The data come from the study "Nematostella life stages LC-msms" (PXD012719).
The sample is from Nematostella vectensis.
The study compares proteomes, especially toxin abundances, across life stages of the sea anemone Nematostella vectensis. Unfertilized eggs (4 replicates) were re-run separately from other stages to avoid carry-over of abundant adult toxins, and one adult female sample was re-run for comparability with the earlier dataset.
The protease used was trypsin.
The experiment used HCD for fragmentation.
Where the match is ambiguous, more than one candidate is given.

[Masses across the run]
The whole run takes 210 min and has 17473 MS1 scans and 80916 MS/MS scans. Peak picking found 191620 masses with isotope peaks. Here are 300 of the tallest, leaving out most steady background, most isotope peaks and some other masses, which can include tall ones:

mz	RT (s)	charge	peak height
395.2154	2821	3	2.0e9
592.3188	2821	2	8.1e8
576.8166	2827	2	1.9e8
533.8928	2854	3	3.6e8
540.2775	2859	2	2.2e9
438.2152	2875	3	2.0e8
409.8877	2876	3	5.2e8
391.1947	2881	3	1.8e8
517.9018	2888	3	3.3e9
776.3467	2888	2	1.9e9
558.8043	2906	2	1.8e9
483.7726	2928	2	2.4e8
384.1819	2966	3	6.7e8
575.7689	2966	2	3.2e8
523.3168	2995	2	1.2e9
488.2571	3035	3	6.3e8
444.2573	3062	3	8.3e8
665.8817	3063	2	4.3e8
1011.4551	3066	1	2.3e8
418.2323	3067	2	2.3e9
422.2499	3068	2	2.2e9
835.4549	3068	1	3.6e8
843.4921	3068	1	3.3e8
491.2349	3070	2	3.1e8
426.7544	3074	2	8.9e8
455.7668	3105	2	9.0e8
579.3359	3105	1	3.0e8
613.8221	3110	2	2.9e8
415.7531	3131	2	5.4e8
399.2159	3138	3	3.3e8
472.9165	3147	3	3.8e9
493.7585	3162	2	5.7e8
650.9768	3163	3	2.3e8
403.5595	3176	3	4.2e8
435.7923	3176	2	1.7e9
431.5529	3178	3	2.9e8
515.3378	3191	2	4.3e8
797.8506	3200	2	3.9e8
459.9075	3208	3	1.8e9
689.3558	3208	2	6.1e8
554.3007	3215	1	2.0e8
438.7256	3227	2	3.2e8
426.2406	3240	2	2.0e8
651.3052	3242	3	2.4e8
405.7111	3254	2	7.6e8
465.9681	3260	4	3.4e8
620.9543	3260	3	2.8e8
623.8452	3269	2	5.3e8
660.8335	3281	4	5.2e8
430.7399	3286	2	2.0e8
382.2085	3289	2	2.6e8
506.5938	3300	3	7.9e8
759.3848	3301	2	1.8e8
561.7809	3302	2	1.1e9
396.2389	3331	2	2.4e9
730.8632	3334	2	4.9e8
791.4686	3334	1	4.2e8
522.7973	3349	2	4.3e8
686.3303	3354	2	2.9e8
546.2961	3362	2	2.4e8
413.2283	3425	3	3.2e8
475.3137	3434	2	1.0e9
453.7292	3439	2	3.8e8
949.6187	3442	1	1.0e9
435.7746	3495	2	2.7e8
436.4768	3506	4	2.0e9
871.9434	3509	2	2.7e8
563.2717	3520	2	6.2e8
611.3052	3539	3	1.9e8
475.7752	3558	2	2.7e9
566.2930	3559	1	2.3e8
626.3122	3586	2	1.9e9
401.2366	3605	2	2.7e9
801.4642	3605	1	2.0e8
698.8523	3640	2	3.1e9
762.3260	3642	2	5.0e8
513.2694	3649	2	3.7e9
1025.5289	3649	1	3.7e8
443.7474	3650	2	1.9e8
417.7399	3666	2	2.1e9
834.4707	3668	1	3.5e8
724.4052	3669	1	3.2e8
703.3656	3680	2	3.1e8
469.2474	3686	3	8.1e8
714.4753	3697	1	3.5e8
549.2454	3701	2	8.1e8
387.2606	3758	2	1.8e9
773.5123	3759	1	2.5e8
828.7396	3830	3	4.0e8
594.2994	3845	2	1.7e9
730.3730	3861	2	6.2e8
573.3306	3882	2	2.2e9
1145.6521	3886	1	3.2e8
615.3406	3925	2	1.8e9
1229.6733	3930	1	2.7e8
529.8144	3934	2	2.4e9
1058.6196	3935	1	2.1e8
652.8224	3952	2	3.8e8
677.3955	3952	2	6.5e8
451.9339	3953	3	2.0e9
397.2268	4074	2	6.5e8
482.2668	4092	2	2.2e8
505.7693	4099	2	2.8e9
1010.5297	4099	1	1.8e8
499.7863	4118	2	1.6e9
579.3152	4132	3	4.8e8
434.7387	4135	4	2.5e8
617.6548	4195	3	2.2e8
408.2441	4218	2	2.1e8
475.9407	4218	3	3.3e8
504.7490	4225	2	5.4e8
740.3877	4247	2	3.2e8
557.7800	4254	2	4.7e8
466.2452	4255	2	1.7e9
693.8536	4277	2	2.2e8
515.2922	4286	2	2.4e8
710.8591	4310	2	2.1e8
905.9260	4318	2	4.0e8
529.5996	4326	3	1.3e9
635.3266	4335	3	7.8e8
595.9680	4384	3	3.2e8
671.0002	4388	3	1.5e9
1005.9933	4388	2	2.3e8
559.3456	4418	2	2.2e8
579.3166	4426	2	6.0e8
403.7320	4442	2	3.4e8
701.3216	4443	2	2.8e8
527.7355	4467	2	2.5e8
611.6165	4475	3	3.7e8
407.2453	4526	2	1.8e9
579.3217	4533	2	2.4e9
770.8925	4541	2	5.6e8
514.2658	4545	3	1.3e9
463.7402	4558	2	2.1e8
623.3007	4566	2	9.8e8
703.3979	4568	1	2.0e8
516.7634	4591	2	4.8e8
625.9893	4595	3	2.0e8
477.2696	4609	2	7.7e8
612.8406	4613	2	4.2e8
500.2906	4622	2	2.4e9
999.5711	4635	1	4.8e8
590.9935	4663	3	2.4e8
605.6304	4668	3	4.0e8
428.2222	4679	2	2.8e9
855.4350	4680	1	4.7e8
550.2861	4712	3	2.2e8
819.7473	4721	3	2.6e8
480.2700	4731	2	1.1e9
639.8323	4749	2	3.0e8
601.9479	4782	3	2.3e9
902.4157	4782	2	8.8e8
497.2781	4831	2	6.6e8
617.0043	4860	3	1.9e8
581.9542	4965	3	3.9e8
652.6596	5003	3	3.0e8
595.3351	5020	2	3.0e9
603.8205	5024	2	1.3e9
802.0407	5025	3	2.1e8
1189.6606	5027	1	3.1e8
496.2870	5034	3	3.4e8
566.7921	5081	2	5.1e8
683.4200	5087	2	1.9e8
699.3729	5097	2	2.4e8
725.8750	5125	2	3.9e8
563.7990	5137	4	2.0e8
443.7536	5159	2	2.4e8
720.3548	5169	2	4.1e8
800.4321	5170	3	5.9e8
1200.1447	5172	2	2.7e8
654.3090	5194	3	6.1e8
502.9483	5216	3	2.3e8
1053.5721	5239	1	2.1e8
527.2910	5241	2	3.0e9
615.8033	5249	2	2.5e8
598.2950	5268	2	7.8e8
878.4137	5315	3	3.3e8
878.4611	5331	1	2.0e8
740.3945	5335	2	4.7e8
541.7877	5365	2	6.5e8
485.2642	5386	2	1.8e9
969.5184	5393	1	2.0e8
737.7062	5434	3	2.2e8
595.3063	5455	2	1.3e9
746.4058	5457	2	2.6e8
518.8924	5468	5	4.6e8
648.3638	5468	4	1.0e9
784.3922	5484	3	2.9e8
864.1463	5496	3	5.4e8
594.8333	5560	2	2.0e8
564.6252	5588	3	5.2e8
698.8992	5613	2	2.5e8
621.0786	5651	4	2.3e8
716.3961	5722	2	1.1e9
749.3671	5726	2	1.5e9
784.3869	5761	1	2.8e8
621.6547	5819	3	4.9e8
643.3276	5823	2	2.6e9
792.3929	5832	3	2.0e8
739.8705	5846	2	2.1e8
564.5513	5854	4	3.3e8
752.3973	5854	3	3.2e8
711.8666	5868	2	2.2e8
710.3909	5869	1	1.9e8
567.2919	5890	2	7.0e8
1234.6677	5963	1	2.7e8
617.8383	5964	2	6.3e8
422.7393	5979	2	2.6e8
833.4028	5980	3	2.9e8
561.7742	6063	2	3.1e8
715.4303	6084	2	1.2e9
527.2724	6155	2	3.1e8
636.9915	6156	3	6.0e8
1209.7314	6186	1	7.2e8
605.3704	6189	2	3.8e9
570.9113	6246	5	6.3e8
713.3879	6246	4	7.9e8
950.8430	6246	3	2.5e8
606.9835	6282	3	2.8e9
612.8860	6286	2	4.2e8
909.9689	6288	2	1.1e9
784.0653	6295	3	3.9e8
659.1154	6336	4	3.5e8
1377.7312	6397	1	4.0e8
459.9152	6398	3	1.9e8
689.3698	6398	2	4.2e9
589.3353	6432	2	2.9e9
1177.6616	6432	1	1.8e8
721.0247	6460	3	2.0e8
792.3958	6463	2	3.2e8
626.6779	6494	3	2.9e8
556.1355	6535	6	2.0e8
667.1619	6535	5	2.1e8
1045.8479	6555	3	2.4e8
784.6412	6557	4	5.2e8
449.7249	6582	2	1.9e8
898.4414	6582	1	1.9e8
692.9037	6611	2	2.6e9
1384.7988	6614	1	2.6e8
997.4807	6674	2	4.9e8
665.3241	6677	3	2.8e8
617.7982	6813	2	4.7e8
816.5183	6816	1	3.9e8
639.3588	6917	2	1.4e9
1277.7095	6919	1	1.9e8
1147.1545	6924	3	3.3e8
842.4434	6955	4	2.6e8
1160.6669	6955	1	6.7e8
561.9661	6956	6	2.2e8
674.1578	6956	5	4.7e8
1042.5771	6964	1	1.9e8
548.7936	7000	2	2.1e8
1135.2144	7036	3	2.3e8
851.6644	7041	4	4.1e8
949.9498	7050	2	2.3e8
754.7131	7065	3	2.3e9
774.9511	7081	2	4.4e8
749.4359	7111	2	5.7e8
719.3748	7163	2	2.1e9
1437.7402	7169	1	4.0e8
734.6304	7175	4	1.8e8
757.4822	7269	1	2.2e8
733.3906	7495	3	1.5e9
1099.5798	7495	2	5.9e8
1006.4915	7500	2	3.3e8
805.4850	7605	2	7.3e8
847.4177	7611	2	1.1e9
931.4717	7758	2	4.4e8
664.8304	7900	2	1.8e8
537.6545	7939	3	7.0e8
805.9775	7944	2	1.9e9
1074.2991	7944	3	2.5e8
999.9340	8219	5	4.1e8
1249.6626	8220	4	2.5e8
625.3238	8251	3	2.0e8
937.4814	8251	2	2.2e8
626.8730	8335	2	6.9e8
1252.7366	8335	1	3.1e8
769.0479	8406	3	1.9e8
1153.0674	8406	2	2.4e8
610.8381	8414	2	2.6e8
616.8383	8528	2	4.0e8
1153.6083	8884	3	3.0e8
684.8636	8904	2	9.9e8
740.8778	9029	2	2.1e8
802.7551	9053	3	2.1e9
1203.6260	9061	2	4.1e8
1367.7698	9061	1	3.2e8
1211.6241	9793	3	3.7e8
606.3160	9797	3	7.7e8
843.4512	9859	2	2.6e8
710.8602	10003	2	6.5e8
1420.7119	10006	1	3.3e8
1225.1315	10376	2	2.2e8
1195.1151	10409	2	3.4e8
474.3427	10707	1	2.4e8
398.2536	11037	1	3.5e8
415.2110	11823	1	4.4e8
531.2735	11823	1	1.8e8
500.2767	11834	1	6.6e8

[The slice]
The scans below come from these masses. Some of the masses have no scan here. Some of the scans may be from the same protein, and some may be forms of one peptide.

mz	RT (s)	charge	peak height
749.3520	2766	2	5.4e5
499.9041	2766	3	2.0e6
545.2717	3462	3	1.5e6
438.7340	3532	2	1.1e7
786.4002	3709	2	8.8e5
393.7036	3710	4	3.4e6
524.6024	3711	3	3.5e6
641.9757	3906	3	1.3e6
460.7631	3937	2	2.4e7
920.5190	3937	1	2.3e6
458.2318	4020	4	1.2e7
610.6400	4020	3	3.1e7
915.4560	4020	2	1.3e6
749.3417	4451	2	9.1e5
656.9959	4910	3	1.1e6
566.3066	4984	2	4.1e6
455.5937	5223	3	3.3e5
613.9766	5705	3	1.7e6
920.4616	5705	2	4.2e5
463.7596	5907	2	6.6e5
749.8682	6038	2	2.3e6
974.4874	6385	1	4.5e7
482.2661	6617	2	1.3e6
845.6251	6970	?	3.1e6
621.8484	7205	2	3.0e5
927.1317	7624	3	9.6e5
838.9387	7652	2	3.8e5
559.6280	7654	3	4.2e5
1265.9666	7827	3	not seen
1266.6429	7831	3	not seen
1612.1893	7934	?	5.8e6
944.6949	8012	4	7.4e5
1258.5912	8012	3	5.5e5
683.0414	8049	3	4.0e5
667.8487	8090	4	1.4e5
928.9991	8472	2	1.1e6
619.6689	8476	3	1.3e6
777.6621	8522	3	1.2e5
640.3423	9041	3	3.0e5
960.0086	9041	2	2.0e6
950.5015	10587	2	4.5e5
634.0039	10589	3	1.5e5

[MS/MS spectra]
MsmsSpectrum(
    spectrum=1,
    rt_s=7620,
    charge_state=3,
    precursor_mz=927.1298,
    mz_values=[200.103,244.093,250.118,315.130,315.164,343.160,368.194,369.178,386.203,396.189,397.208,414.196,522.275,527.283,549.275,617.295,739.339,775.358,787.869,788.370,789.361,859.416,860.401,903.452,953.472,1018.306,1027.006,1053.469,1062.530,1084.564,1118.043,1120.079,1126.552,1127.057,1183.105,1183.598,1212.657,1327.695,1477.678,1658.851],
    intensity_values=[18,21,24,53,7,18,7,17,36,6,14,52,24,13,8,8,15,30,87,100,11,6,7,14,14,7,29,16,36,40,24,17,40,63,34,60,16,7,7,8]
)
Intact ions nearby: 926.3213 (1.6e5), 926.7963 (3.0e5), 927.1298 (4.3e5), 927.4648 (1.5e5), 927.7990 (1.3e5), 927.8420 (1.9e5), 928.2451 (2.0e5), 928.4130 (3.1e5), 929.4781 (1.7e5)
Suggested sequence: AGADVIQAFTFAMQDKPLVSAGYSYK picked at isotope +1 (confidence 85%)
Source protein: Hcy-binding domain-containing protein (NEMVEDRAFT_v1g178461, A7RIN5)
Ions assigned: 397.208 is y(3) +SYK | 617.295 is y(5) +GY | 775.358 is y(7) +SA | 1084.564 is y(10) +PLV | 1212.657 is y(11) +K | 1327.695 is y(12) +D | 953.472 is y(17) 2+ | 1027.006 is y(18) 2+ +F | 1062.530 is y(19) 2+ +A | 1126.552 is y(20) 2+ +Q | 1183.105 is y(21) 2+ +I | 200.103 is b(3) +AGA | 315.130 is b(4) +D | 414.196 is b(5) +V | 527.283 is b(6) +I | 1118.043 is y(20)-NH3 2+ | 396.189 is b(5)-H2O | 386.203 is a(5) | 244.093 is int(QD) | 315.164 is int(VSAG) | 343.160 is int(GADV) | 1127.057 is y(20) 2+ M+1 | 1183.598 is y(21) 2+ M+1

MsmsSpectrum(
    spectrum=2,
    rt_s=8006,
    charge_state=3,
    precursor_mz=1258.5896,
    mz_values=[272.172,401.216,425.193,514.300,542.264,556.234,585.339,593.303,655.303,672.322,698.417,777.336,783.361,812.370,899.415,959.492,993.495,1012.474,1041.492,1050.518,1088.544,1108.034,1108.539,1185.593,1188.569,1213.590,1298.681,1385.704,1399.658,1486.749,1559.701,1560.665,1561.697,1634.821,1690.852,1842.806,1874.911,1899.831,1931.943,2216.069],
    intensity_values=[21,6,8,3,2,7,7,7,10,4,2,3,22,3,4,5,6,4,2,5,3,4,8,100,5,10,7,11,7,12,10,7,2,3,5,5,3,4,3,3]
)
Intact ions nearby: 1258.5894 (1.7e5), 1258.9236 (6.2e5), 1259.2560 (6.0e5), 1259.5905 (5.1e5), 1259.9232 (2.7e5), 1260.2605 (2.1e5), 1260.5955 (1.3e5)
Suggested sequence: THWMVQPLGYWC[+57.0215]PDAGPSGFTSIPEC[+57.0215]TLALEPR (confidence 99%)
Source protein: Hcy-binding domain-containing protein (NEMVEDRAFT_v1g178461, A7RIN5)
Ions assigned: 272.172 is y(2) +PR | 401.216 is y(3) +E | 514.300 is y(4) +L | 585.339 is y(5) +A | 698.417 is y(6) +L | 959.492 is y(8) +C[+57.0215]T | 1088.544 is y(9) +E | 1185.593 is y(10) +P | 593.303 is y(10) 2+ | 1298.681 is y(11) +I | 1385.704 is y(12) +S | 1486.749 is y(13) +T | 1690.852 is y(15) +GF | 1874.911 is y(17) +PS | 1931.943 is y(18) +G | 1108.034 is y(21) 2+ +PDA | 425.193 is b(3) +THW | 556.234 is b(4) +M | 655.303 is b(5) +V | 783.361 is b(6) +Q | 993.495 is b(8) +PL | 1050.518 is b(9) +G | 1213.590 is b(10) +Y | 1399.658 is b(11) +W | 1559.701 is b(12) +C[+57.0215] | 1842.806 is b(15) +PDA | 1899.831 is b(16) +G | 777.336 is int(PLGYWC[+57.0215]) | 1108.539 is y(21) 2+ M+1

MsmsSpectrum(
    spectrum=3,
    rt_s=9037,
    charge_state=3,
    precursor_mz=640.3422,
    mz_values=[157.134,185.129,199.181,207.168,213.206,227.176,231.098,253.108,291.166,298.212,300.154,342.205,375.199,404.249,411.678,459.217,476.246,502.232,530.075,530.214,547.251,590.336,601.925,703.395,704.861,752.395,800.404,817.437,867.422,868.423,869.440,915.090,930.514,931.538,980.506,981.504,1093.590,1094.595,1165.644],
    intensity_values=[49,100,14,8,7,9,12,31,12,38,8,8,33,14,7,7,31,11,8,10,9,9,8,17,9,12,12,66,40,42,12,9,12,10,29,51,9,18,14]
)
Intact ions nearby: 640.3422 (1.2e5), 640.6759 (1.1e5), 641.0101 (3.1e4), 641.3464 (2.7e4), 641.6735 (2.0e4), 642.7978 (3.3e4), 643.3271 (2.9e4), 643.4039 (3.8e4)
Suggested sequence: GDNFLITEVLNDALLGSK (confidence 90%)
Source protein: Pyruvate kinase (NEMVEDRAFT_v1g157664, A7RER9)
Ions assigned: 291.166 is y(3) +GSK | 404.249 is y(4) +L | 703.395 is y(7) +DAL | 817.437 is y(8) +N | 930.514 is y(9) +L | 547.251 is b(5) | 800.404 is y(8)-NH3

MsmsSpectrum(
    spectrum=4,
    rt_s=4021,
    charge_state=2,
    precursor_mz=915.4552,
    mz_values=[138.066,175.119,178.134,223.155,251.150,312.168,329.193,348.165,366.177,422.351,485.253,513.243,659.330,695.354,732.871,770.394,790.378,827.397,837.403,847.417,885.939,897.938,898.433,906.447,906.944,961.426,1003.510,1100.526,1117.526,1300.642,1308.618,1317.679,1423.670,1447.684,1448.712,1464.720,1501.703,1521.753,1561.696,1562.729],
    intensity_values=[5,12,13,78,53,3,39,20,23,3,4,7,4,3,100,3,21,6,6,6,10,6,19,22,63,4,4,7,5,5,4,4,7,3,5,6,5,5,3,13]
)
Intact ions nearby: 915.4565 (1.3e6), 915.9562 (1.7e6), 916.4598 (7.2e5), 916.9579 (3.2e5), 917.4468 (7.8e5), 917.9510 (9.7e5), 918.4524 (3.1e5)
Suggested sequence: HIDFSLNSPYGGGRPGR (confidence 90%)
Source protein: Small ribosomal subunit protein uS4 (NEMVEDRAFT_v1g237468, A7SS49)
Ions assigned: 175.119 is y(1) +R | 329.193 is y(3) +PG | 1003.510 is y(10) | 1317.679 is y(13) +SLN | 659.330 is y(13) 2+ | 1464.720 is y(14) +F | 732.871 is y(14) 2+ | 790.378 is y(15) 2+ +D | 251.150 is b(2) +HI | 366.177 is b(3) +D | 513.243 is b(4) +F | 827.397 is b(7) +SLN | 1501.703 is b(14) | 312.168 is y(3)-NH3 | 1100.526 is y(11)-NH3 | 1300.642 is y(13)-NH3 | 1447.684 is y(14)-NH3 | 1562.729 is y(15)-NH3 | 348.165 is b(3)-H2O | 695.354 is b(6)-H2O | 223.155 is a(2) | 485.253 is a(4) | 906.447 is parent-H2O 2+ | 906.944 is parent-NH3 2+

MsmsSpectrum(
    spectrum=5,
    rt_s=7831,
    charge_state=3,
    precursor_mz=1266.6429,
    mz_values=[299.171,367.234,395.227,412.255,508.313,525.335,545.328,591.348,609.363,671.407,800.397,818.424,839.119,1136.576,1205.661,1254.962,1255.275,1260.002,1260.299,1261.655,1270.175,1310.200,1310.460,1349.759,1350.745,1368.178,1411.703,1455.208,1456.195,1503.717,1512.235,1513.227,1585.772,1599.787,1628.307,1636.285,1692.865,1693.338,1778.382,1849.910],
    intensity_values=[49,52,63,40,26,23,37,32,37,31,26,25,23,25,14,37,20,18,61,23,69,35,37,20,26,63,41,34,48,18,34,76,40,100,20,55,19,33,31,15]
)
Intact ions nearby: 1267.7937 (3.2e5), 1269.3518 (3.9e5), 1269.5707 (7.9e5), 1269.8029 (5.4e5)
Suggested sequence: QIGLLTFNSSPTSLIMQDLHPGEGQAIETGDAVEVK picked at isotope +2 (confidence 90%)
Source protein: peptidylprolyl isomerase (NEMVEDRAFT_v1g245848, A7SKD6)
Ions assigned: 545.328 is y(5) | 818.424 is y(8) +TGD | 1599.787 is y(16) | 800.397 is y(16) 2+ | 1849.910 is y(18) +LH | 1368.178 is y(26) 2+ | 1411.703 is y(27) 2+ +S | 1455.208 is y(28) 2+ +S | 1512.235 is y(29) 2+ +N | 1585.772 is y(30) 2+ +F | 1636.285 is y(31) 2+ +T | 299.171 is b(3) +QIG | 412.255 is b(4) +L | 525.335 is b(5) +L | 1503.717 is y(29)-NH3 2+ | 395.227 is b(4)-NH3 | 508.313 is b(5)-NH3 | 609.363 is b(6)-NH3 | 1260.299 is parent-NH3 3+

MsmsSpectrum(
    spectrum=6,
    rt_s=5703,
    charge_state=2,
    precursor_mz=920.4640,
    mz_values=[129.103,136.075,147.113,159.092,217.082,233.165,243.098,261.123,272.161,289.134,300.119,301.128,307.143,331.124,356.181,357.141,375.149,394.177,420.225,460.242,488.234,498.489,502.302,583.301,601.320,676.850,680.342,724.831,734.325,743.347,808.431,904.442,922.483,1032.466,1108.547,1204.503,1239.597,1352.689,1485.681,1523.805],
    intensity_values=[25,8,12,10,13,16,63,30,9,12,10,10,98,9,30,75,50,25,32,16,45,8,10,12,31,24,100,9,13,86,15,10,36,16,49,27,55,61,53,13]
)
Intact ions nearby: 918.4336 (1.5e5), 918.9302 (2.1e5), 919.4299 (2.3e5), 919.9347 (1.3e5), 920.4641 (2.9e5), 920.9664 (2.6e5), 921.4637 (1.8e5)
Suggested sequence: DTTGILMWNKPYIC[+57.0215]K (confidence 99%)
Source protein: GB1/RHD3-type G domain-containing protein (NEMVEDRAFT_v1g99345, A7RZT7)
Ions assigned: 147.113 is y(1) +K | 307.143 is y(2) +C[+57.0215] | 420.225 is y(3) +I | 583.301 is y(4) +Y | 680.342 is y(5) +P | 808.431 is y(6) +K | 922.483 is y(7) +N | 1108.547 is y(8) +W | 1239.597 is y(9) +M | 1352.689 is y(10) +L | 676.850 is y(10) 2+ | 217.082 is b(2) +DT | 375.149 is b(4) +TG | 488.234 is b(5) +I | 601.320 is b(6) +L | 1032.466 is b(9) +MWN | 129.103 is y(1)-H2O | 289.134 is y(2)-H2O | 300.119 is b(3)-H2O | 357.141 is b(4)-H2O | 460.242 is a(5) | 261.123 is int(PY) | 272.161 is int(TGI) | 301.128 is int(WN) | 502.302 is int(KPYI) | 136.075 is imm Y | 159.092 is imm W

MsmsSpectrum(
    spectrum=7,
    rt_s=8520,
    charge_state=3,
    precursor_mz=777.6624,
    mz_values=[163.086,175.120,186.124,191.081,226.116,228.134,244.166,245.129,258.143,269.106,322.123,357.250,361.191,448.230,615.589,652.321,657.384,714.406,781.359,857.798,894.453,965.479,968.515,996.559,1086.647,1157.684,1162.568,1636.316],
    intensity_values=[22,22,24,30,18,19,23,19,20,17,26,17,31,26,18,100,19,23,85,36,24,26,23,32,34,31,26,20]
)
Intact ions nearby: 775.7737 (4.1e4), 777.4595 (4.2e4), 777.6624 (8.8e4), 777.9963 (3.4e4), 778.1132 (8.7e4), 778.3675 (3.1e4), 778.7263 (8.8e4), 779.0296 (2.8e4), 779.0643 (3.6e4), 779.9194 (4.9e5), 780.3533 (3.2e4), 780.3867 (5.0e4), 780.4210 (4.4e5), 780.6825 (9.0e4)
Suggested sequence: DSC[+57.0215]DDWLGGETEALEGFSWR picked at isotope +1 (confidence 90%)
Source protein: GB1/RHD3-type G domain-containing protein (NEMVEDRAFT_v1g99345, A7RZT7)
Ions assigned: 175.120 is y(1) +R | 448.230 is y(3) +SW | 652.321 is y(5) +GF | 781.359 is y(6) +E | 894.453 is y(7) +L | 965.479 is y(8) +A | 228.134 is int(LGG)

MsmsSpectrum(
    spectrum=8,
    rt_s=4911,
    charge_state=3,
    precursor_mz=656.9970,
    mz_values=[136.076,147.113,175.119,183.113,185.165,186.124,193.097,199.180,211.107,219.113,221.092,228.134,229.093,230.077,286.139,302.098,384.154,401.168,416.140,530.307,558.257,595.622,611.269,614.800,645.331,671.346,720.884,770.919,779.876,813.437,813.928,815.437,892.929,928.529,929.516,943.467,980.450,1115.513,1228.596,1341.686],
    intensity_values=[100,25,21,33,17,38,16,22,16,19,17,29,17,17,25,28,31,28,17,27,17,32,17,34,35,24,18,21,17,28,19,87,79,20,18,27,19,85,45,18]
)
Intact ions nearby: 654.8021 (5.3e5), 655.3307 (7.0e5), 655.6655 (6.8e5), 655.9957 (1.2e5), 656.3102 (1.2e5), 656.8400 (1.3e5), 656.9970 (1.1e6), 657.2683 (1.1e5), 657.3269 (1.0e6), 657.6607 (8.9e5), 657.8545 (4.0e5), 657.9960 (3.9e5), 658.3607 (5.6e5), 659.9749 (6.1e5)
Suggested sequence: LNDGEVIIGDGGMTHALEK (confidence 90%)
Source protein: Hcy-binding domain-containing protein (NEMVEDRAFT_v1g178461, A7RIN5)
Ions assigned: 147.113 is y(1) +K | 943.467 is y(9) | 1115.513 is y(11) +GD | 558.257 is y(11) 2+ | 1228.596 is y(12) +I | 614.800 is y(12) 2+ | 1341.686 is y(13) +I | 671.346 is y(13) 2+ | 720.884 is y(14) 2+ +V | 228.134 is b(2) +LN | 211.107 is b(2)-NH3 | 611.269 is b(6)-NH3 | 230.077 is int(GDG) | 286.139 is int(GEV) | 302.098 is int(DGE) | 401.168 is int(DGEV) | 416.140 is int(NDGE)

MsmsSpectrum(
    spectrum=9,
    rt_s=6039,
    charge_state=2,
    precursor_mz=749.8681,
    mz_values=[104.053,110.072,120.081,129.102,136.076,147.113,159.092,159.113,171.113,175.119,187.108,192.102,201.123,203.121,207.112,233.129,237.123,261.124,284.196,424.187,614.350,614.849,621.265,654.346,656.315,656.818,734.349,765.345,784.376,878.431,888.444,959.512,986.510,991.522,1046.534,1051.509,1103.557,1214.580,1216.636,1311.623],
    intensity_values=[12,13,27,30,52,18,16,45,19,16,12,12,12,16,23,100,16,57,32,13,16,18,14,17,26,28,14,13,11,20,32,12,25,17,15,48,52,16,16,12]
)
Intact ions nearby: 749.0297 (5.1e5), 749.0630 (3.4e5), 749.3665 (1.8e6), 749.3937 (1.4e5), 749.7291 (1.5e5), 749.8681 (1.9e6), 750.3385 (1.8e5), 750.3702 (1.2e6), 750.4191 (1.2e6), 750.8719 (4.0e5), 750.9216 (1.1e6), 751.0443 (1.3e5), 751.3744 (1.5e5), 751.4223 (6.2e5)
Suggested sequence: SVPYYSFGLSYSK picked at isotope +1 (confidence 90%)
Source protein: Vitellogenin (NEMVEDRAFT_v1g205229, A7S177)
Ions assigned: 147.113 is y(1) +K | 654.346 is y(6) | 888.444 is y(8) +SF | 1051.509 is y(9) +Y | 1214.580 is y(10) +Y | 1311.623 is y(11) +P | 656.315 is y(11) 2+ | 187.108 is b(2) +SV | 129.102 is y(1)-H2O | 159.113 is a(2) | 424.187 is int(PYY) | 120.081 is imm F | 136.076 is imm Y | 656.818 is y(11) 2+ M+1

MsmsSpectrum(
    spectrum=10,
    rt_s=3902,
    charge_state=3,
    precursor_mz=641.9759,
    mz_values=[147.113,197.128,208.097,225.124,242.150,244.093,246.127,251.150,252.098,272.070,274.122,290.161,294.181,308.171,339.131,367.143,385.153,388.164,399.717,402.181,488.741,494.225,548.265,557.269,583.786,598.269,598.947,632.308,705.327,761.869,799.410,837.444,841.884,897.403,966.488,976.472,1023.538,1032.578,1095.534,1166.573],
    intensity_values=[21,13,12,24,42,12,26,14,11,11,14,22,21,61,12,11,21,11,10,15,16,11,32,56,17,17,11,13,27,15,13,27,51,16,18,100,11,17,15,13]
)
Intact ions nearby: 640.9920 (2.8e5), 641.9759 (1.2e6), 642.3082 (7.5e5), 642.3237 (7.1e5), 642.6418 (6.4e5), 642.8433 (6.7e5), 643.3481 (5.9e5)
Suggested sequence: LQC[+57.0215]LNEAEEGSGKDVFK (confidence 99%)
Source protein: PITH domain-containing protein (NEMVEDRAFT_v1g172171, A7SMN4)
Ions assigned: 147.113 is y(1) +K | 294.181 is y(2) +F | 197.128 is y(3) 2+ +V | 837.444 is y(8) | 966.488 is y(9) +E | 1095.534 is y(10) +E | 548.265 is y(10) 2+ | 1166.573 is y(11) +A | 583.786 is y(11) 2+ | 705.327 is y(13) 2+ +NE | 761.869 is y(14) 2+ +L | 841.884 is y(15) 2+ +C[+57.0215] | 242.150 is b(2) +LQ | 402.181 is b(3) +C[+57.0215] | 246.127 is y(4)-NH3 2+ | 897.403 is y(16)-NH3 2+ | 225.124 is b(2)-NH3 | 385.153 is b(3)-NH3 | 244.093 is int(NE) | 274.122 is int(C[+57.0215]L) | 388.164 is int(C[+57.0215]LN)

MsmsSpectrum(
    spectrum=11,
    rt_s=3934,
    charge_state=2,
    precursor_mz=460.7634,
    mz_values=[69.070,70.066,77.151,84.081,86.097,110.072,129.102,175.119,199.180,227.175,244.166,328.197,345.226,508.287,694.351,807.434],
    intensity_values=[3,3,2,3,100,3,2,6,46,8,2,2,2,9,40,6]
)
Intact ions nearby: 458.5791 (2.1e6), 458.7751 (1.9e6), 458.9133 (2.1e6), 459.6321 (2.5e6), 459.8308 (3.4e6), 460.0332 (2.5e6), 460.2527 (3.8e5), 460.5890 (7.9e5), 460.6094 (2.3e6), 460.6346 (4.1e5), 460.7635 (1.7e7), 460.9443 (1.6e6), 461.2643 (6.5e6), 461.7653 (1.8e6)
Suggested sequence: IIGEYGLR (confidence 99%)
Source protein: Small ribosomal subunit protein uS4 (NEMVEDRAFT_v1g237468, A7SS49)
Ions assigned: 175.119 is y(1) +R | 345.226 is y(3) +GL | 508.287 is y(4) +Y | 694.351 is y(6) +GE | 807.434 is y(7) +I | 227.175 is b(2) +II | 328.197 is y(3)-NH3 | 199.180 is a(2) | 86.097 is imm L/I

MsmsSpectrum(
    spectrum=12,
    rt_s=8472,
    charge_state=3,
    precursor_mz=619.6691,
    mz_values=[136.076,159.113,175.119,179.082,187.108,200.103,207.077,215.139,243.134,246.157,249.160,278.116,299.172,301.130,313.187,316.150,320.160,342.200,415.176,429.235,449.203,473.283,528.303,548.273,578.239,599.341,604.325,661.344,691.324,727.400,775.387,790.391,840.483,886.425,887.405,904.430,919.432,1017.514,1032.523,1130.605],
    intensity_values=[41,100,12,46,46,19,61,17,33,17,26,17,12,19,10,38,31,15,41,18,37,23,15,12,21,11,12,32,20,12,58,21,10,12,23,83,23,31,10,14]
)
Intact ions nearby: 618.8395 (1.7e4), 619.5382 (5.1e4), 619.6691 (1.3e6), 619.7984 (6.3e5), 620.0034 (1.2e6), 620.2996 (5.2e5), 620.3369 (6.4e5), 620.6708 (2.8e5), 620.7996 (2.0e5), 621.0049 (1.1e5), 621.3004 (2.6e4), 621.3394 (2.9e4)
Suggested sequence: SVEIVAQLIENGMNIAR (confidence 99%)
Source protein: Pyruvate kinase (NEMVEDRAFT_v1g157664, A7RER9)
Ions assigned: 175.119 is y(1) +R | 246.157 is y(2) +A | 473.283 is y(4) +NI | 604.325 is y(5) +M | 661.344 is y(6) +G | 775.387 is y(7) +N | 904.430 is y(8) +E | 1017.514 is y(9) +I | 1130.605 is y(10) +L | 187.108 is b(2) +SV | 316.150 is b(3) +E | 429.235 is b(4) +I | 528.303 is b(5) +V | 599.341 is b(6) +A | 727.400 is b(7) +Q | 840.483 is b(8) +L | 886.425 is y(8)-H2O | 887.405 is y(8)-NH3 | 159.113 is a(2) | 200.103 is int(AQ) | 215.139 is int(EI-CO) | 243.134 is int(EI) | 299.172 is int(VAQ) | 313.187 is int(AQL) | 342.200 is int(VEI)

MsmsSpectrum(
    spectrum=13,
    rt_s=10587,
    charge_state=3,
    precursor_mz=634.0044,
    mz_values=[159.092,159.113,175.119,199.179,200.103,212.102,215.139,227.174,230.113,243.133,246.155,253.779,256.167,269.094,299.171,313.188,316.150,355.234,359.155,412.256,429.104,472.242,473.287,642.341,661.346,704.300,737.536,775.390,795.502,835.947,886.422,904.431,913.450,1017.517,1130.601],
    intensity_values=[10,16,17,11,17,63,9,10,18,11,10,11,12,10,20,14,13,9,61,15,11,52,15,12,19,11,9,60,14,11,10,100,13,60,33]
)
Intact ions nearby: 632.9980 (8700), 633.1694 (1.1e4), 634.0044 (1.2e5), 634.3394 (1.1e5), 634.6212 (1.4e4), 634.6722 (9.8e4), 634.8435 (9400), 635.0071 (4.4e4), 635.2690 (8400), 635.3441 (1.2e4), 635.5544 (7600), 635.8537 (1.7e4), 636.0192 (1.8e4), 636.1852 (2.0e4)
Compared with scan 12, the neutral mass is about 43.01 Da heavier. The peaks in common include scan 12's y(1), y(2), y(4), y(6), y(7), y(8), y(9) and y(10). Shifted by that mass: scan 12's b(2) to 230.113, b(3) to 359.155, b(4) to 472.242, b(6) to 642.341.
Suggested sequence: [+43.0058]-SVEIVAQLIENGMNIAR (confidence 90%)
Source protein: Pyruvate kinase (NEMVEDRAFT_v1g157664, A7RER9)
Ions assigned: 175.119 is y(1) +R | 246.155 is y(2) +A | 473.287 is y(4) +NI | 661.346 is y(6) +GM | 775.390 is y(7) +N | 904.431 is y(8) +E | 1017.517 is y(9) +I | 1130.601 is y(10) +L | 835.947 is y(15) 2+ | 230.113 is b(2) +[+43.0058]-SV | 359.155 is b(3) +E | 472.242 is b(4) +I | 642.341 is b(6) +VA | 886.422 is y(8)-H2O | 212.102 is b(2)-H2O | 199.179 is int(LI-CO) | 200.103 is int(AQ) | 215.139 is int(EI-CO) | 227.174 is int(LI) | 243.133 is int(EI) | 299.171 is int(VAQ) | 313.188 is int(AQL) | 355.234 is int(QLI) | 412.256 is int(IVAQ)

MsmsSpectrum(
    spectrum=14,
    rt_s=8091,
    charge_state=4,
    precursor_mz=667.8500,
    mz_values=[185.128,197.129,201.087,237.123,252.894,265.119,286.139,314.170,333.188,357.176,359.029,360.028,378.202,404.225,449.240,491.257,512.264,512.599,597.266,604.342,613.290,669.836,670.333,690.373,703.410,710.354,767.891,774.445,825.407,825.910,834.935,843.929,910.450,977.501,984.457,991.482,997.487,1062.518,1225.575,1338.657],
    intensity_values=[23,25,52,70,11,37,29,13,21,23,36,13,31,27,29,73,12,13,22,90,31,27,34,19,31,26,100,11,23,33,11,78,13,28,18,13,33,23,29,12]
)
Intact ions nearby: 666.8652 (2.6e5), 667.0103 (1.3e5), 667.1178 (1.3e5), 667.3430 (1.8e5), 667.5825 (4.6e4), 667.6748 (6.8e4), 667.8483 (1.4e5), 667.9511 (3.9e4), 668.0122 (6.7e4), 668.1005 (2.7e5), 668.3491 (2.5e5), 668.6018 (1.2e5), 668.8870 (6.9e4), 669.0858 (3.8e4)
Suggested sequence: TYLAIISSGLDPVIYAWDKYHSR (confidence 99%)
Source protein: Uncharacterized protein (NEMVEDRAFT_v1g248083, A7SYH4)
Ions assigned: 690.373 is y(5) | 991.482 is y(7) +WD | 1062.518 is y(8) +A | 1225.575 is y(9) +Y | 613.290 is y(9) 2+ | 1338.657 is y(10) +I | 669.836 is y(10) 2+ | 767.891 is y(12) 2+ +PV | 512.264 is y(12) 3+ | 825.407 is y(13) 2+ +D | 910.450 is y(15) 2+ +GL | 997.487 is y(17) 2+ +SS | 265.119 is b(2) +TY | 378.202 is b(3) +L | 449.240 is b(4) +A | 710.354 is y(11)-H2O 2+ | 237.123 is a(2) | 185.128 is int(LA) | 197.129 is int(PV) | 286.139 is int(GLD) | 512.599 is y(12) 3+ M+1 | 670.333 is y(10) 2+ M+1 | 825.910 is y(13) 2+ M+1
Likely interfering peptide: AEIPPAMEALSDAVISAGTR [z=3] - 201.087 is b(2) | 314.170 is b(3) | 333.188 is y(3) | 404.225 is y(4) | 491.257 is y(5) | 604.342 is y(6) | 703.410 is y(7) | 774.445 is y(8)

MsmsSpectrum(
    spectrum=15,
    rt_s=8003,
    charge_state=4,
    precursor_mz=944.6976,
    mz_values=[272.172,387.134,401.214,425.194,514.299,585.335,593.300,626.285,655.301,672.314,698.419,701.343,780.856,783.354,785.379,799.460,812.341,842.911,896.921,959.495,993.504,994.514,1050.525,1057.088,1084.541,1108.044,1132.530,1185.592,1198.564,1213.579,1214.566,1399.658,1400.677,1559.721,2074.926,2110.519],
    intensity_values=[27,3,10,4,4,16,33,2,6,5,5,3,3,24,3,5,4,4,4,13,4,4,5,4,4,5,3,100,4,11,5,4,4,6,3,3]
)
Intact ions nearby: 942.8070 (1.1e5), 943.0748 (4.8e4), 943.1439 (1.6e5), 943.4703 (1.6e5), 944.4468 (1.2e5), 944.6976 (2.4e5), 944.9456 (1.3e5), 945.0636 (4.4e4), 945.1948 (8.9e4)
Suggested sequence: THWMVQPLGYWC[+57.0215]PDAGPSGFTSIPEC[+57.0215]TLALEPR picked at isotope +2 (confidence 99%)
Source protein: Hcy-binding domain-containing protein (NEMVEDRAFT_v1g178461, A7RIN5)
Ions assigned: 272.172 is y(2) +PR | 401.214 is y(3) +E | 514.299 is y(4) +L | 585.335 is y(5) +A | 698.419 is y(6) +L | 799.460 is y(7) +T | 959.495 is y(8) +C[+57.0215] | 1185.592 is y(10) +PE | 593.300 is y(10) 2+ | 1108.044 is y(21) 2+ | 425.194 is b(3) +THW | 655.301 is b(5) +MV | 783.354 is b(6) +Q | 993.504 is b(8) +PL | 1050.525 is b(9) +G | 1213.579 is b(10) +Y | 1399.658 is b(11) +W | 387.134 is int(PEC[+57.0215]) | 994.514 is b(8) M+1

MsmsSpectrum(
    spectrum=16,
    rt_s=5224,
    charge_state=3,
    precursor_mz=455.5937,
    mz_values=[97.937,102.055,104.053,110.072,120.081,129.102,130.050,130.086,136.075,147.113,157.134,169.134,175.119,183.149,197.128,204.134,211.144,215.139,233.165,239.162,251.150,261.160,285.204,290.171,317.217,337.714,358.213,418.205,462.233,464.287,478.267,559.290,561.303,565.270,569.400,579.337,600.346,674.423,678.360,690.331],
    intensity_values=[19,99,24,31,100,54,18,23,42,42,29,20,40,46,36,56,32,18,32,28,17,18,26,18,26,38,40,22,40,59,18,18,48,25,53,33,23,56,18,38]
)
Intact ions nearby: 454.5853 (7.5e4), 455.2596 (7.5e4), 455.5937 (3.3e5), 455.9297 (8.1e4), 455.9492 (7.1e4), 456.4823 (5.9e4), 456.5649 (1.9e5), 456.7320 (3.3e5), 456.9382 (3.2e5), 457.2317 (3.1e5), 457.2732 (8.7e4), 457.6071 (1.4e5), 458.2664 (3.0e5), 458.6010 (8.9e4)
Suggested sequence: KAFDVEPIFIGK picked at isotope +1 (confidence 99%)
Source protein: Uncharacterized protein (NEMVEDRAFT_v1g248083, A7SYH4)
Ions assigned: 147.113 is y(1) +K | 204.134 is y(2) +G | 317.217 is y(3) +I | 464.287 is y(4) +F | 674.423 is y(6) +PI | 337.714 is y(6) 2+ | 462.233 is b(4) | 561.303 is b(5) +V | 129.102 is y(1)-H2O | 130.086 is y(1)-NH3 | 358.213 is int(PIF) | 102.055 is imm E | 120.081 is imm F

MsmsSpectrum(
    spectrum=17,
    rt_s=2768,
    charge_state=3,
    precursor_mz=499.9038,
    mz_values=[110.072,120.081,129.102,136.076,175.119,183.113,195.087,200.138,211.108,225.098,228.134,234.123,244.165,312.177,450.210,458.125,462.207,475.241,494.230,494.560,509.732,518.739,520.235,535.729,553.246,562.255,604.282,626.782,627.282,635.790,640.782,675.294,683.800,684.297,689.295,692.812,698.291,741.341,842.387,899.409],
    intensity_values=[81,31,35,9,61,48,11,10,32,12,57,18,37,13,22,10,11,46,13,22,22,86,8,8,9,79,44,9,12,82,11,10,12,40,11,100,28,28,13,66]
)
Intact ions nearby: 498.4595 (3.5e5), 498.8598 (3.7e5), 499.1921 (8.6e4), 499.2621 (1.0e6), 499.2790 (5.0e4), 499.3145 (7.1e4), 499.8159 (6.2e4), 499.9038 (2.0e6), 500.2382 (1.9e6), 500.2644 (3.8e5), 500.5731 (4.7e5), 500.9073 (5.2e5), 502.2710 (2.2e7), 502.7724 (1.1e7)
Suggested sequence: LNFSHGTHEYHR (confidence 99%)
Source protein: Pyruvate kinase (NEMVEDRAFT_v1g157664, A7RER9)
Ions assigned: 175.119 is y(1) +R | 312.177 is y(2) +H | 475.241 is y(3) +Y | 604.282 is y(4) +E | 741.341 is y(5) +H | 842.387 is y(6) +T | 899.409 is y(7) +G | 450.210 is y(7) 2+ | 518.739 is y(8) 2+ +H | 562.255 is y(9) 2+ +S | 635.790 is y(10) 2+ +F | 692.812 is y(11) 2+ +N | 462.207 is y(11) 3+ | 228.134 is b(2) +LN | 509.732 is y(8)-H2O 2+ | 553.246 is y(9)-H2O 2+ | 626.782 is y(10)-H2O 2+ | 627.282 is y(10)-NH3 2+ | 683.800 is y(11)-H2O 2+ | 684.297 is y(11)-NH3 2+ | 211.108 is b(2)-NH3 | 200.138 is a(2) | 494.230 is parent-NH3 3+ | 195.087 is int(HG) | 225.098 is int(SH) | 110.072 is imm H | 120.081 is imm F | 136.076 is imm Y | 494.560 is parent-NH3 3+ M+1

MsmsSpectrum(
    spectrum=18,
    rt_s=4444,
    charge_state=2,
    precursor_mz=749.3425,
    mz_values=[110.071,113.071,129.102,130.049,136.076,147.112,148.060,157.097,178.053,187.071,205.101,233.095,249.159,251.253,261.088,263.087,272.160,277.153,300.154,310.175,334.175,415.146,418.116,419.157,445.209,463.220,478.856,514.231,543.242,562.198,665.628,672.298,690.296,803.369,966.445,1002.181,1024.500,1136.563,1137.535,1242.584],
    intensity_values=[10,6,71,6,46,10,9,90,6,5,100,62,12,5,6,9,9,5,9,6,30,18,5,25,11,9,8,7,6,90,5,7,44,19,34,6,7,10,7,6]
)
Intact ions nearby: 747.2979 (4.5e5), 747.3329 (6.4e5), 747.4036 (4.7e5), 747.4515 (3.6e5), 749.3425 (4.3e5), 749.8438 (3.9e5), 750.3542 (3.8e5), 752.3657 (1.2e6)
Suggested sequence: TMEGIYIKPDSDE (confidence 99%)
Source protein: MIR domain-containing protein (NEMVEDRAFT_v1g240417, A7RSN3)
Ions assigned: 148.060 is y(1) +E | 263.087 is y(2) +D | 562.198 is y(5) +PDS | 690.296 is y(6) +K | 803.369 is y(7) +I | 966.445 is y(8) +Y | 1136.563 is y(10) +GI | 233.095 is b(2) +TM | 419.157 is b(4) +EG | 130.049 is y(1)-H2O | 514.231 is b(5)-H2O | 205.101 is a(2) | 187.071 is int(EG) | 249.159 is int(IY-CO) | 261.088 is int(ME) | 277.153 is int(IY) | 300.154 is int(EGI) | 334.175 is int(GIY) | 415.146 is int(PDSD) | 463.220 is int(EGIY) | 136.076 is imm Y

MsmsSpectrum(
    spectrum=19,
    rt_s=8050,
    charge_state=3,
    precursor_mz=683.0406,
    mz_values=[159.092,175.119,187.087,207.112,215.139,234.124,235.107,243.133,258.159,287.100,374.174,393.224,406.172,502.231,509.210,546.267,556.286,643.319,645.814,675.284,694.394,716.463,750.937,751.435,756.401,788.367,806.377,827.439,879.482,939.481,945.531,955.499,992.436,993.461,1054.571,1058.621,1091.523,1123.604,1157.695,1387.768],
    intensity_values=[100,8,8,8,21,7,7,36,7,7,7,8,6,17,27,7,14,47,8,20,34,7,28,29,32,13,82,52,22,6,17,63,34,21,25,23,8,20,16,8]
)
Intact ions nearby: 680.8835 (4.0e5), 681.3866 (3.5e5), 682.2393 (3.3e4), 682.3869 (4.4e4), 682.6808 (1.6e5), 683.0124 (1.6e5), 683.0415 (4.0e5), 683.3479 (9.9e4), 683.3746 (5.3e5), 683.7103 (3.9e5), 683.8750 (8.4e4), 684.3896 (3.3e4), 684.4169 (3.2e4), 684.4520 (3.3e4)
Suggested sequence: GDNFLITEVLNDALLGSKK (confidence 90%)
Source protein: Pyruvate kinase (NEMVEDRAFT_v1g157664, A7RER9)
Ions assigned: 716.463 is y(7) | 945.531 is y(9) +ND | 1058.621 is y(10) +L | 1157.695 is y(11) +V | 1387.768 is y(13) +TE | 694.394 is y(13) 2+ | 750.937 is y(14) 2+ +I | 287.100 is b(3) +GDN | 258.159 is y(5)-NH3 2+ | 643.319 is b(6)-NH3 | 751.435 is y(14) 2+ M+1
Likely interfering peptide: HGAQDPSLWVQALSYFAR [z=3] - 175.119 is y(1) | 393.224 is y(3) | 509.210 is b(5) | 556.286 is y(4) | 756.401 is y(6) | 806.377 is b(8) | 827.439 is y(7) | 955.499 is y(8) | 1054.571 is y(9) | 1091.523 is b(10)

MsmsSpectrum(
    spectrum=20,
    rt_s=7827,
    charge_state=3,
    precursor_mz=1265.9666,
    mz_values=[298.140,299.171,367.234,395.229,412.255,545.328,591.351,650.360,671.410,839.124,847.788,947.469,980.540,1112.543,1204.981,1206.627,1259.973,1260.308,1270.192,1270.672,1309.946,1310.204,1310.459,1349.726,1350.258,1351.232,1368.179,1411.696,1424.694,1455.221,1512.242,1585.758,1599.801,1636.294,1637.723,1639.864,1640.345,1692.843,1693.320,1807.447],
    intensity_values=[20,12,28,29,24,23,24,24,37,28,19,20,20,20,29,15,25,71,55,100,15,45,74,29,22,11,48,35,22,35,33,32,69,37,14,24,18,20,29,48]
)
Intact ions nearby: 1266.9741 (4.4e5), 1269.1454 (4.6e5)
Suggested sequence: QIGLLTFNSSPTSLIMQDLHPGEGQAIETGDAVEVK (confidence 90%)
Source protein: peptidylprolyl isomerase (NEMVEDRAFT_v1g245848, A7SKD6)
Ions assigned: 545.328 is y(5) | 947.469 is y(9) | 1599.801 is y(16) | 1112.543 is y(21) 2+ | 1368.179 is y(26) 2+ | 1411.696 is y(27) 2+ +S | 1455.221 is y(28) 2+ +S | 1512.242 is y(29) 2+ +N | 1585.758 is y(30) 2+ +F | 1636.294 is y(31) 2+ +T | 1692.843 is y(32) 2+ +L | 299.171 is b(3) +QIG | 412.255 is b(4) +L | 395.229 is b(4)-NH3 | 1259.973 is parent-H2O 3+ | 1260.308 is parent-NH3 3+

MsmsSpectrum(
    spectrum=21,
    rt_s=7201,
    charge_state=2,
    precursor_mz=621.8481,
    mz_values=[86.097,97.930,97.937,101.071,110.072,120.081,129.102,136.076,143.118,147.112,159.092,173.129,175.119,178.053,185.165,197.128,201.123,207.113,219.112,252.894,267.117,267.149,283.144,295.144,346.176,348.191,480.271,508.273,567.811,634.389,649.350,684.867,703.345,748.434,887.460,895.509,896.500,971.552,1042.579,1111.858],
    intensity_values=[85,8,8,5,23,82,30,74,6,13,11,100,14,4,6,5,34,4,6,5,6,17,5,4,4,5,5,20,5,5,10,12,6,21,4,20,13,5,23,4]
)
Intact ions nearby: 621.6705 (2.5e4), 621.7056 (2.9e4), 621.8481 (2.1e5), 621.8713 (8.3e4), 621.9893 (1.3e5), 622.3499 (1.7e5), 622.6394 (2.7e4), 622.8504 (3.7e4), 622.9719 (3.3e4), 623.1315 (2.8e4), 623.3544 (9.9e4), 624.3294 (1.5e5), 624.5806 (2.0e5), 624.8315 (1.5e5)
Suggested sequence: SIFFNFQVLK (confidence 99%)
Source protein: Uncharacterized protein (NEMVEDRAFT_v1g248083, A7SYH4)
Ions assigned: 147.112 is y(1) +K | 634.389 is y(5) | 748.434 is y(6) +N | 895.509 is y(7) +F | 1042.579 is y(8) +F | 201.123 is b(2) +SI | 348.191 is b(3) +F | 129.102 is y(1)-H2O | 173.129 is a(2) | 267.149 is int(FF-CO) | 295.144 is int(FF) | 86.097 is imm L/I | 101.071 is imm Q | 120.081 is imm F

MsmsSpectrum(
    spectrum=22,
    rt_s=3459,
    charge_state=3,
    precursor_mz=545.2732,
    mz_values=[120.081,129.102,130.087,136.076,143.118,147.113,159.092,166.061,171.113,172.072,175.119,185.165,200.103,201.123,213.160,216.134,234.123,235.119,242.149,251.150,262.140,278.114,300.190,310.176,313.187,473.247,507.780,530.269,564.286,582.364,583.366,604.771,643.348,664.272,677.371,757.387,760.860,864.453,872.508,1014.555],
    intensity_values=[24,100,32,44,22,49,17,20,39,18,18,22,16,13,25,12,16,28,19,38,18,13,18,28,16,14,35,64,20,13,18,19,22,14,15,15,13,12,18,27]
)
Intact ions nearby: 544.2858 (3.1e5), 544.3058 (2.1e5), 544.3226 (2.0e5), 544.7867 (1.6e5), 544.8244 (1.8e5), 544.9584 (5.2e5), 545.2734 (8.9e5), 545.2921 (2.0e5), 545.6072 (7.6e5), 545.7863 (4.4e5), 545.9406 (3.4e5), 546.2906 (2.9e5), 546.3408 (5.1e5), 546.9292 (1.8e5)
Suggested sequence: LGAAILANHTSC[+57.0215]DYK (confidence 99%)
Source protein: peptidylprolyl isomerase (NEMVEDRAFT_v1g245848, A7SKD6)
Ions assigned: 147.113 is y(1) +K | 310.176 is y(2) +Y | 604.771 is y(10) 2+ | 760.860 is y(14) 2+ | 171.113 is b(2) +LG | 242.149 is b(3) +A | 313.187 is b(4) +A | 129.102 is y(1)-H2O | 130.087 is y(1)-NH3 | 143.118 is a(2) | 200.103 is int(GAA) | 136.076 is imm Y

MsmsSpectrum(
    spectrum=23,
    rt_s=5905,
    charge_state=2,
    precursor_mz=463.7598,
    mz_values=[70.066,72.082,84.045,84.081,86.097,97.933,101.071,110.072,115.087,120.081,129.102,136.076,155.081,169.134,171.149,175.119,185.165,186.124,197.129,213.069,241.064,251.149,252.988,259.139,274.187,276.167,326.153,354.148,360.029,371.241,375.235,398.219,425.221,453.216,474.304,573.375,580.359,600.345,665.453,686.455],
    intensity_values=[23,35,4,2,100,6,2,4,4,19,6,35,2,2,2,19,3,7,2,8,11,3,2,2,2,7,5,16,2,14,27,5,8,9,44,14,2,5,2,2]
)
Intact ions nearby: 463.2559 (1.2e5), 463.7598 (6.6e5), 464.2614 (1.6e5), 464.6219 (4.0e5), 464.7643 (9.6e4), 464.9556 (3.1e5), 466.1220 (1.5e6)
Suggested sequence: C[+39.9949]PIVVVTR (confidence 75%)
Source protein: Pyruvate kinase (NEMVEDRAFT_v1g157664, A7RER9), if the peptide is right
Ions assigned: 175.119 is y(1) +R | 276.167 is y(2) +T | 375.235 is y(3) +V | 474.304 is y(4) +V | 573.375 is y(5) +V | 686.455 is y(6) +I | 241.064 is b(2) +C[+39.9949]P | 354.148 is b(3) +I | 453.216 is b(4) +V | 259.139 is y(2)-NH3 | 213.069 is a(2) | 326.153 is a(3) | 425.221 is a(4) | 70.066 is imm P | 72.082 is imm V | 86.097 is imm L/I

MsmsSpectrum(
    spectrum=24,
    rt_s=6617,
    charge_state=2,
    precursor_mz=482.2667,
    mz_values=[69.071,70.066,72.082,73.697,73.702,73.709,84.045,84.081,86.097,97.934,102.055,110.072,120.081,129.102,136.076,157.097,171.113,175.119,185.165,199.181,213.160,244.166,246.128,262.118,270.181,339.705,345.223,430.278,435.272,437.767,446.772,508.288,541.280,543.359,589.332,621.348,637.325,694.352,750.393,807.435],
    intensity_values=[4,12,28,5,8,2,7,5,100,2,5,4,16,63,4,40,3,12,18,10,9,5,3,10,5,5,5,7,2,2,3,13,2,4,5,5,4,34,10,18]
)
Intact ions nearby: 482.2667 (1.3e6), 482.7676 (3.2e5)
Against scan 11, the neutral mass is about 43.01 Da heavier. Shared peaks include scan 11's y(1), y(3), y(4), y(6) and y(7). Shifted by that mass: scan 11's b(2) to 270.181.
Suggested sequence: [+43.0058]-IIGEYGLR (confidence 90%)
Source protein: Small ribosomal subunit protein uS4 (NEMVEDRAFT_v1g237468, A7SS49)
Ions assigned: 175.119 is y(1) +R | 345.223 is y(3) +GL | 508.288 is y(4) +Y | 637.325 is y(5) +E | 694.352 is y(6) +G | 807.435 is y(7) +I | 157.097 is b(1) +[+43.0058]-I | 270.181 is b(2) +I | 129.102 is a(1) | 171.113 is int(IG) | 84.045 is imm E-H2O | 86.097 is imm L/I | 102.055 is imm E | 136.076 is imm Y

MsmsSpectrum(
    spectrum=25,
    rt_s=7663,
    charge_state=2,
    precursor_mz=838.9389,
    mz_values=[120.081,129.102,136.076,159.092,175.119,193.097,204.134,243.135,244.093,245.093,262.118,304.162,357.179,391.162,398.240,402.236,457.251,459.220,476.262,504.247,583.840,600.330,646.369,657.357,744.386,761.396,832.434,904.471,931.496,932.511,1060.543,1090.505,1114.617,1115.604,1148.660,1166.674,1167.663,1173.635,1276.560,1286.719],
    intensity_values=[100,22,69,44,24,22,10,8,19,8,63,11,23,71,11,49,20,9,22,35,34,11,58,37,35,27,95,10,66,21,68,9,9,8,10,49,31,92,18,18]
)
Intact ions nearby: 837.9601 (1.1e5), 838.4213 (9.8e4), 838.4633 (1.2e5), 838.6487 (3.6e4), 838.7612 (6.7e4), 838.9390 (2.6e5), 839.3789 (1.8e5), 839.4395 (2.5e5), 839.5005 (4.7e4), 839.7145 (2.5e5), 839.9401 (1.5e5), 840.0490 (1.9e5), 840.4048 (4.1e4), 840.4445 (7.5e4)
Suggested sequence: FNEILEVADGIMVAR (confidence 99%)
Source protein: Pyruvate kinase (NEMVEDRAFT_v1g157664, A7RER9)
Ions assigned: 175.119 is y(1) +R | 476.262 is y(4) +MVA | 646.369 is y(6) +GI | 761.396 is y(7) +D | 832.434 is y(8) +A | 931.496 is y(9) +V | 1060.543 is y(10) +E | 1173.635 is y(11) +L | 1286.719 is y(12) +I | 262.118 is b(2) +FN | 391.162 is b(3) +E | 504.247 is b(4) +I | 457.251 is y(9)-H2O 2+ | 245.093 is b(2)-NH3 | 243.135 is int(EI) | 244.093 is int(NE) | 357.179 is int(NEI) | 120.081 is imm F

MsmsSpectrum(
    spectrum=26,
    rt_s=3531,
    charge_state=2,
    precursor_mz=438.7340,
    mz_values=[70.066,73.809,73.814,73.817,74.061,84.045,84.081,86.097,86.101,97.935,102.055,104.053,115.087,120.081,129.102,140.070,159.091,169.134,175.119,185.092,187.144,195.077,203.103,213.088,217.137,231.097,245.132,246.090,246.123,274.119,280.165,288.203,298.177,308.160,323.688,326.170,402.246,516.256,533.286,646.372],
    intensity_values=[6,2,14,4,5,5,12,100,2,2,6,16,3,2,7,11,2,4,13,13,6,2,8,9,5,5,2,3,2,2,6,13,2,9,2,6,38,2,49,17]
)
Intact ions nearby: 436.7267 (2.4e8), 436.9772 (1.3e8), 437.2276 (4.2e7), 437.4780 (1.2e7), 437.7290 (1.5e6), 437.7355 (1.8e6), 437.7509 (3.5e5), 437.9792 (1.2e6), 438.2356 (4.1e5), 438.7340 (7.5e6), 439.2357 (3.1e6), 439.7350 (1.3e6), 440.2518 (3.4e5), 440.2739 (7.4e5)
Suggested sequence: ETIMNIR (confidence 99%)
Source protein: Pyruvate kinase (NEMVEDRAFT_v1g157664, A7RER9)
Ions assigned: 175.119 is y(1) +R | 288.203 is y(2) +I | 402.246 is y(3) +N | 533.286 is y(4) +M | 646.372 is y(5) +I | 323.688 is y(5) 2+ | 231.097 is b(2) +ET | 516.256 is y(4)-NH3 | 213.088 is b(2)-H2O | 326.170 is b(3)-H2O | 102.055 is a(1) | 203.103 is a(2) | 217.137 is int(IM-CO) | 245.132 is int(IM) | 246.090 is int(MN) | 74.061 is imm T | 84.045 is imm E-H2O | 86.097 is imm L/I | 104.053 is imm M

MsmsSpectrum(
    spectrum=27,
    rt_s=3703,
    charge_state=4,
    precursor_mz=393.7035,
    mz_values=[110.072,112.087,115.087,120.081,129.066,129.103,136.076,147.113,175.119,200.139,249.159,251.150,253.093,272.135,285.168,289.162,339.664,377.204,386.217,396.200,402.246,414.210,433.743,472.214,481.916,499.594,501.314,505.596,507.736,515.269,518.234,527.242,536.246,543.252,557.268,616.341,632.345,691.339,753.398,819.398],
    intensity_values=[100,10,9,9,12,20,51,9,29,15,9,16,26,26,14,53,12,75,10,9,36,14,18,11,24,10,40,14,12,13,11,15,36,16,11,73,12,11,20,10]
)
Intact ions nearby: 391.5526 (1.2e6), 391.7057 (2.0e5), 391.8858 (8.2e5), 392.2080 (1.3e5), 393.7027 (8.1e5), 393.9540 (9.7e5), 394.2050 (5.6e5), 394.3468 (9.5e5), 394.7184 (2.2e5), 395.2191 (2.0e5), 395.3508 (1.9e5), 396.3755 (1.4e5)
Suggested sequence: GAREEYLHDVLNR (confidence 99%)
Source protein: Pyruvate kinase (NEMVEDRAFT_v1g157664, A7RER9)
Ions assigned: 175.119 is y(1) +R | 289.162 is y(2) +N | 402.246 is y(3) +L | 501.314 is y(4) +V | 616.341 is y(5) +D | 753.398 is y(6) +H | 377.204 is y(6) 2+ | 433.743 is y(7) 2+ +L | 481.916 is y(11) 3+ | 505.596 is y(12) 3+ +A | 129.066 is b(2) +GA | 285.168 is b(3) +R | 414.210 is b(4) +E | 543.252 is b(5) +E | 819.398 is b(7) +YL | 536.246 is b(9) 2+ +HD | 396.200 is b(4)-H2O | 527.242 is b(9)-H2O 2+ | 386.217 is a(4) | 251.150 is int(LH) | 253.093 is int(HD) | 110.072 is imm H | 112.087 is imm R-NH3 | 136.076 is imm Y

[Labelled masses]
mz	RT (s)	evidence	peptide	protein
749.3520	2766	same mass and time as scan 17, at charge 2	LNFSHGTHEYHR	Pyruvate kinase (A7RER9)
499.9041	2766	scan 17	LNFSHGTHEYHR	Pyruvate kinase (A7RER9)
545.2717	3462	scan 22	LGAAILANHTSC[+57.0215]DYK	peptidylprolyl isomerase (A7SKD6)
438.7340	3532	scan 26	ETIMNIR	Pyruvate kinase (A7RER9)
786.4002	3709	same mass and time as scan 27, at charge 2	GAREEYLHDVLNR	Pyruvate kinase (A7RER9)
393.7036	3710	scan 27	GAREEYLHDVLNR	Pyruvate kinase (A7RER9)
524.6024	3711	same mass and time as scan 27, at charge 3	GAREEYLHDVLNR	Pyruvate kinase (A7RER9)
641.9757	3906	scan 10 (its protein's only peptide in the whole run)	LQC[+57.0215]LNEAEEGSGKDVFK	PITH domain-containing protein (A7SMN4) (rests on one peptide)
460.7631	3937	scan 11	IIGEYGLR	Small ribosomal subunit protein uS4 (A7SS49)
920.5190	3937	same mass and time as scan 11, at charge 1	IIGEYGLR	Small ribosomal subunit protein uS4 (A7SS49)
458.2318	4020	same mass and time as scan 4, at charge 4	HIDFSLNSPYGGGRPGR	Small ribosomal subunit protein uS4 (A7SS49)
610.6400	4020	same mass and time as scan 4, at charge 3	HIDFSLNSPYGGGRPGR	Small ribosomal subunit protein uS4 (A7SS49)
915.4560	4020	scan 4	HIDFSLNSPYGGGRPGR	Small ribosomal subunit protein uS4 (A7SS49)
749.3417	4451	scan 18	TMEGIYIKPDSDE	MIR domain-containing protein (A7RSN3)
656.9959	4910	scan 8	LNDGEVIIGDGGMTHALEK	Hcy-binding domain-containing protein (A7RIN5)
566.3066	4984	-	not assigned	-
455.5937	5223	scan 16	KAFDVEPIFIGK picked at isotope +1	Uncharacterized protein (A7SYH4)
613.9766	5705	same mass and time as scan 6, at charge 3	DTTGILMWNKPYIC[+57.0215]K	GB1/RHD3-type G domain-containing protein (A7RZT7)
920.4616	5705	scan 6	DTTGILMWNKPYIC[+57.0215]K	GB1/RHD3-type G domain-containing protein (A7RZT7)
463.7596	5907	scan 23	C[+39.9949]PIVVVTR (uncertain)	Pyruvate kinase (A7RER9), if the peptide is right
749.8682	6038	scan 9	SVPYYSFGLSYSK picked at isotope +1	Vitellogenin (A7S177)
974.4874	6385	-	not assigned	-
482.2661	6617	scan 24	[+43.0058]-IIGEYGLR	Small ribosomal subunit protein uS4 (A7SS49)
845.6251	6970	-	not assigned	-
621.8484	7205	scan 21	SIFFNFQVLK	Uncharacterized protein (A7SYH4)
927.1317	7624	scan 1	AGADVIQAFTFAMQDKPLVSAGYSYK picked at isotope +1	Hcy-binding domain-containing protein (A7RIN5)
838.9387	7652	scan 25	FNEILEVADGIMVAR	Pyruvate kinase (A7RER9)
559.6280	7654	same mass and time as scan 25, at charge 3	FNEILEVADGIMVAR	Pyruvate kinase (A7RER9)
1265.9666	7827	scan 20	QIGLLTFNSSPTSLIMQDLHPGEGQAIETGDAVEVK	peptidylprolyl isomerase (A7SKD6)
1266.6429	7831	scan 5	QIGLLTFNSSPTSLIMQDLHPGEGQAIETGDAVEVK picked at isotope +2	peptidylprolyl isomerase (A7SKD6)
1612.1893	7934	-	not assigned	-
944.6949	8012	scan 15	THWMVQPLGYWC[+57.0215]PDAGPSGFTSIPEC[+57.0215]TLALEPR picked at isotope +2	Hcy-binding domain-containing protein (A7RIN5)
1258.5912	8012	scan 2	THWMVQPLGYWC[+57.0215]PDAGPSGFTSIPEC[+57.0215]TLALEPR	Hcy-binding domain-containing protein (A7RIN5)
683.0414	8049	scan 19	GDNFLITEVLNDALLGSKK	Pyruvate kinase (A7RER9)
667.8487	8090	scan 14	TYLAIISSGLDPVIYAWDKYHSR	Uncharacterized protein (A7SYH4)
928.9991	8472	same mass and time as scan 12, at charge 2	SVEIVAQLIENGMNIAR	Pyruvate kinase (A7RER9)
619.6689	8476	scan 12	SVEIVAQLIENGMNIAR	Pyruvate kinase (A7RER9)
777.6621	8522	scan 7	DSC[+57.0215]DDWLGGETEALEGFSWR picked at isotope +1	GB1/RHD3-type G domain-containing protein (A7RZT7)
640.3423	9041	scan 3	GDNFLITEVLNDALLGSK	Pyruvate kinase (A7RER9)
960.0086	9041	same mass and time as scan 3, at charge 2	GDNFLITEVLNDALLGSK	Pyruvate kinase (A7RER9)
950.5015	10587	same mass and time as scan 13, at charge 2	[+43.0058]-SVEIVAQLIENGMNIAR	Pyruvate kinase (A7RER9)
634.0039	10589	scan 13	[+43.0058]-SVEIVAQLIENGMNIAR	Pyruvate kinase (A7RER9)

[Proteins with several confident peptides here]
- Scans 1, 2, 8 and 15: 3 peptides of Hcy-binding domain-containing protein (NEMVEDRAFT_v1g178461, A7RIN5). These scans cover residues 11-29, 60-85 and 235-267 of its 374 residues.
- Scans 3, 12, 13, 17, 19, 25, 26 and 27: 7 peptides of Pyruvate kinase (NEMVEDRAFT_v1g157664, A7RER9). These scans cover residues 5-17, 60-95, 184-202 and 275-289 of its 556 residues. Scan 23 may belong here too.
- Scans 4, 11 and 24: 2 peptides of Small ribosomal subunit protein uS4 (NEMVEDRAFT_v1g237468, A7SS49). These scans cover residues 28-35 and 153-169 of its 190 residues.
- Scans 5, 20 and 22: 2 peptides of peptidylprolyl isomerase (NEMVEDRAFT_v1g245848, A7SKD6). These scans cover residues 88-102 and 158-193 of its 385 residues.
- Scans 6 and 7: 2 peptides of GB1/RHD3-type G domain-containing protein (NEMVEDRAFT_v1g99345, A7RZT7). These scans cover residues 67-86 and 92-106 of its 514 residues.
- Scans 14, 16 and 21: 3 peptides of Uncharacterized protein (NEMVEDRAFT_v1g248083, A7SYH4). These scans cover residues 211-220, 269-280 and 423-445 of its 851 residues.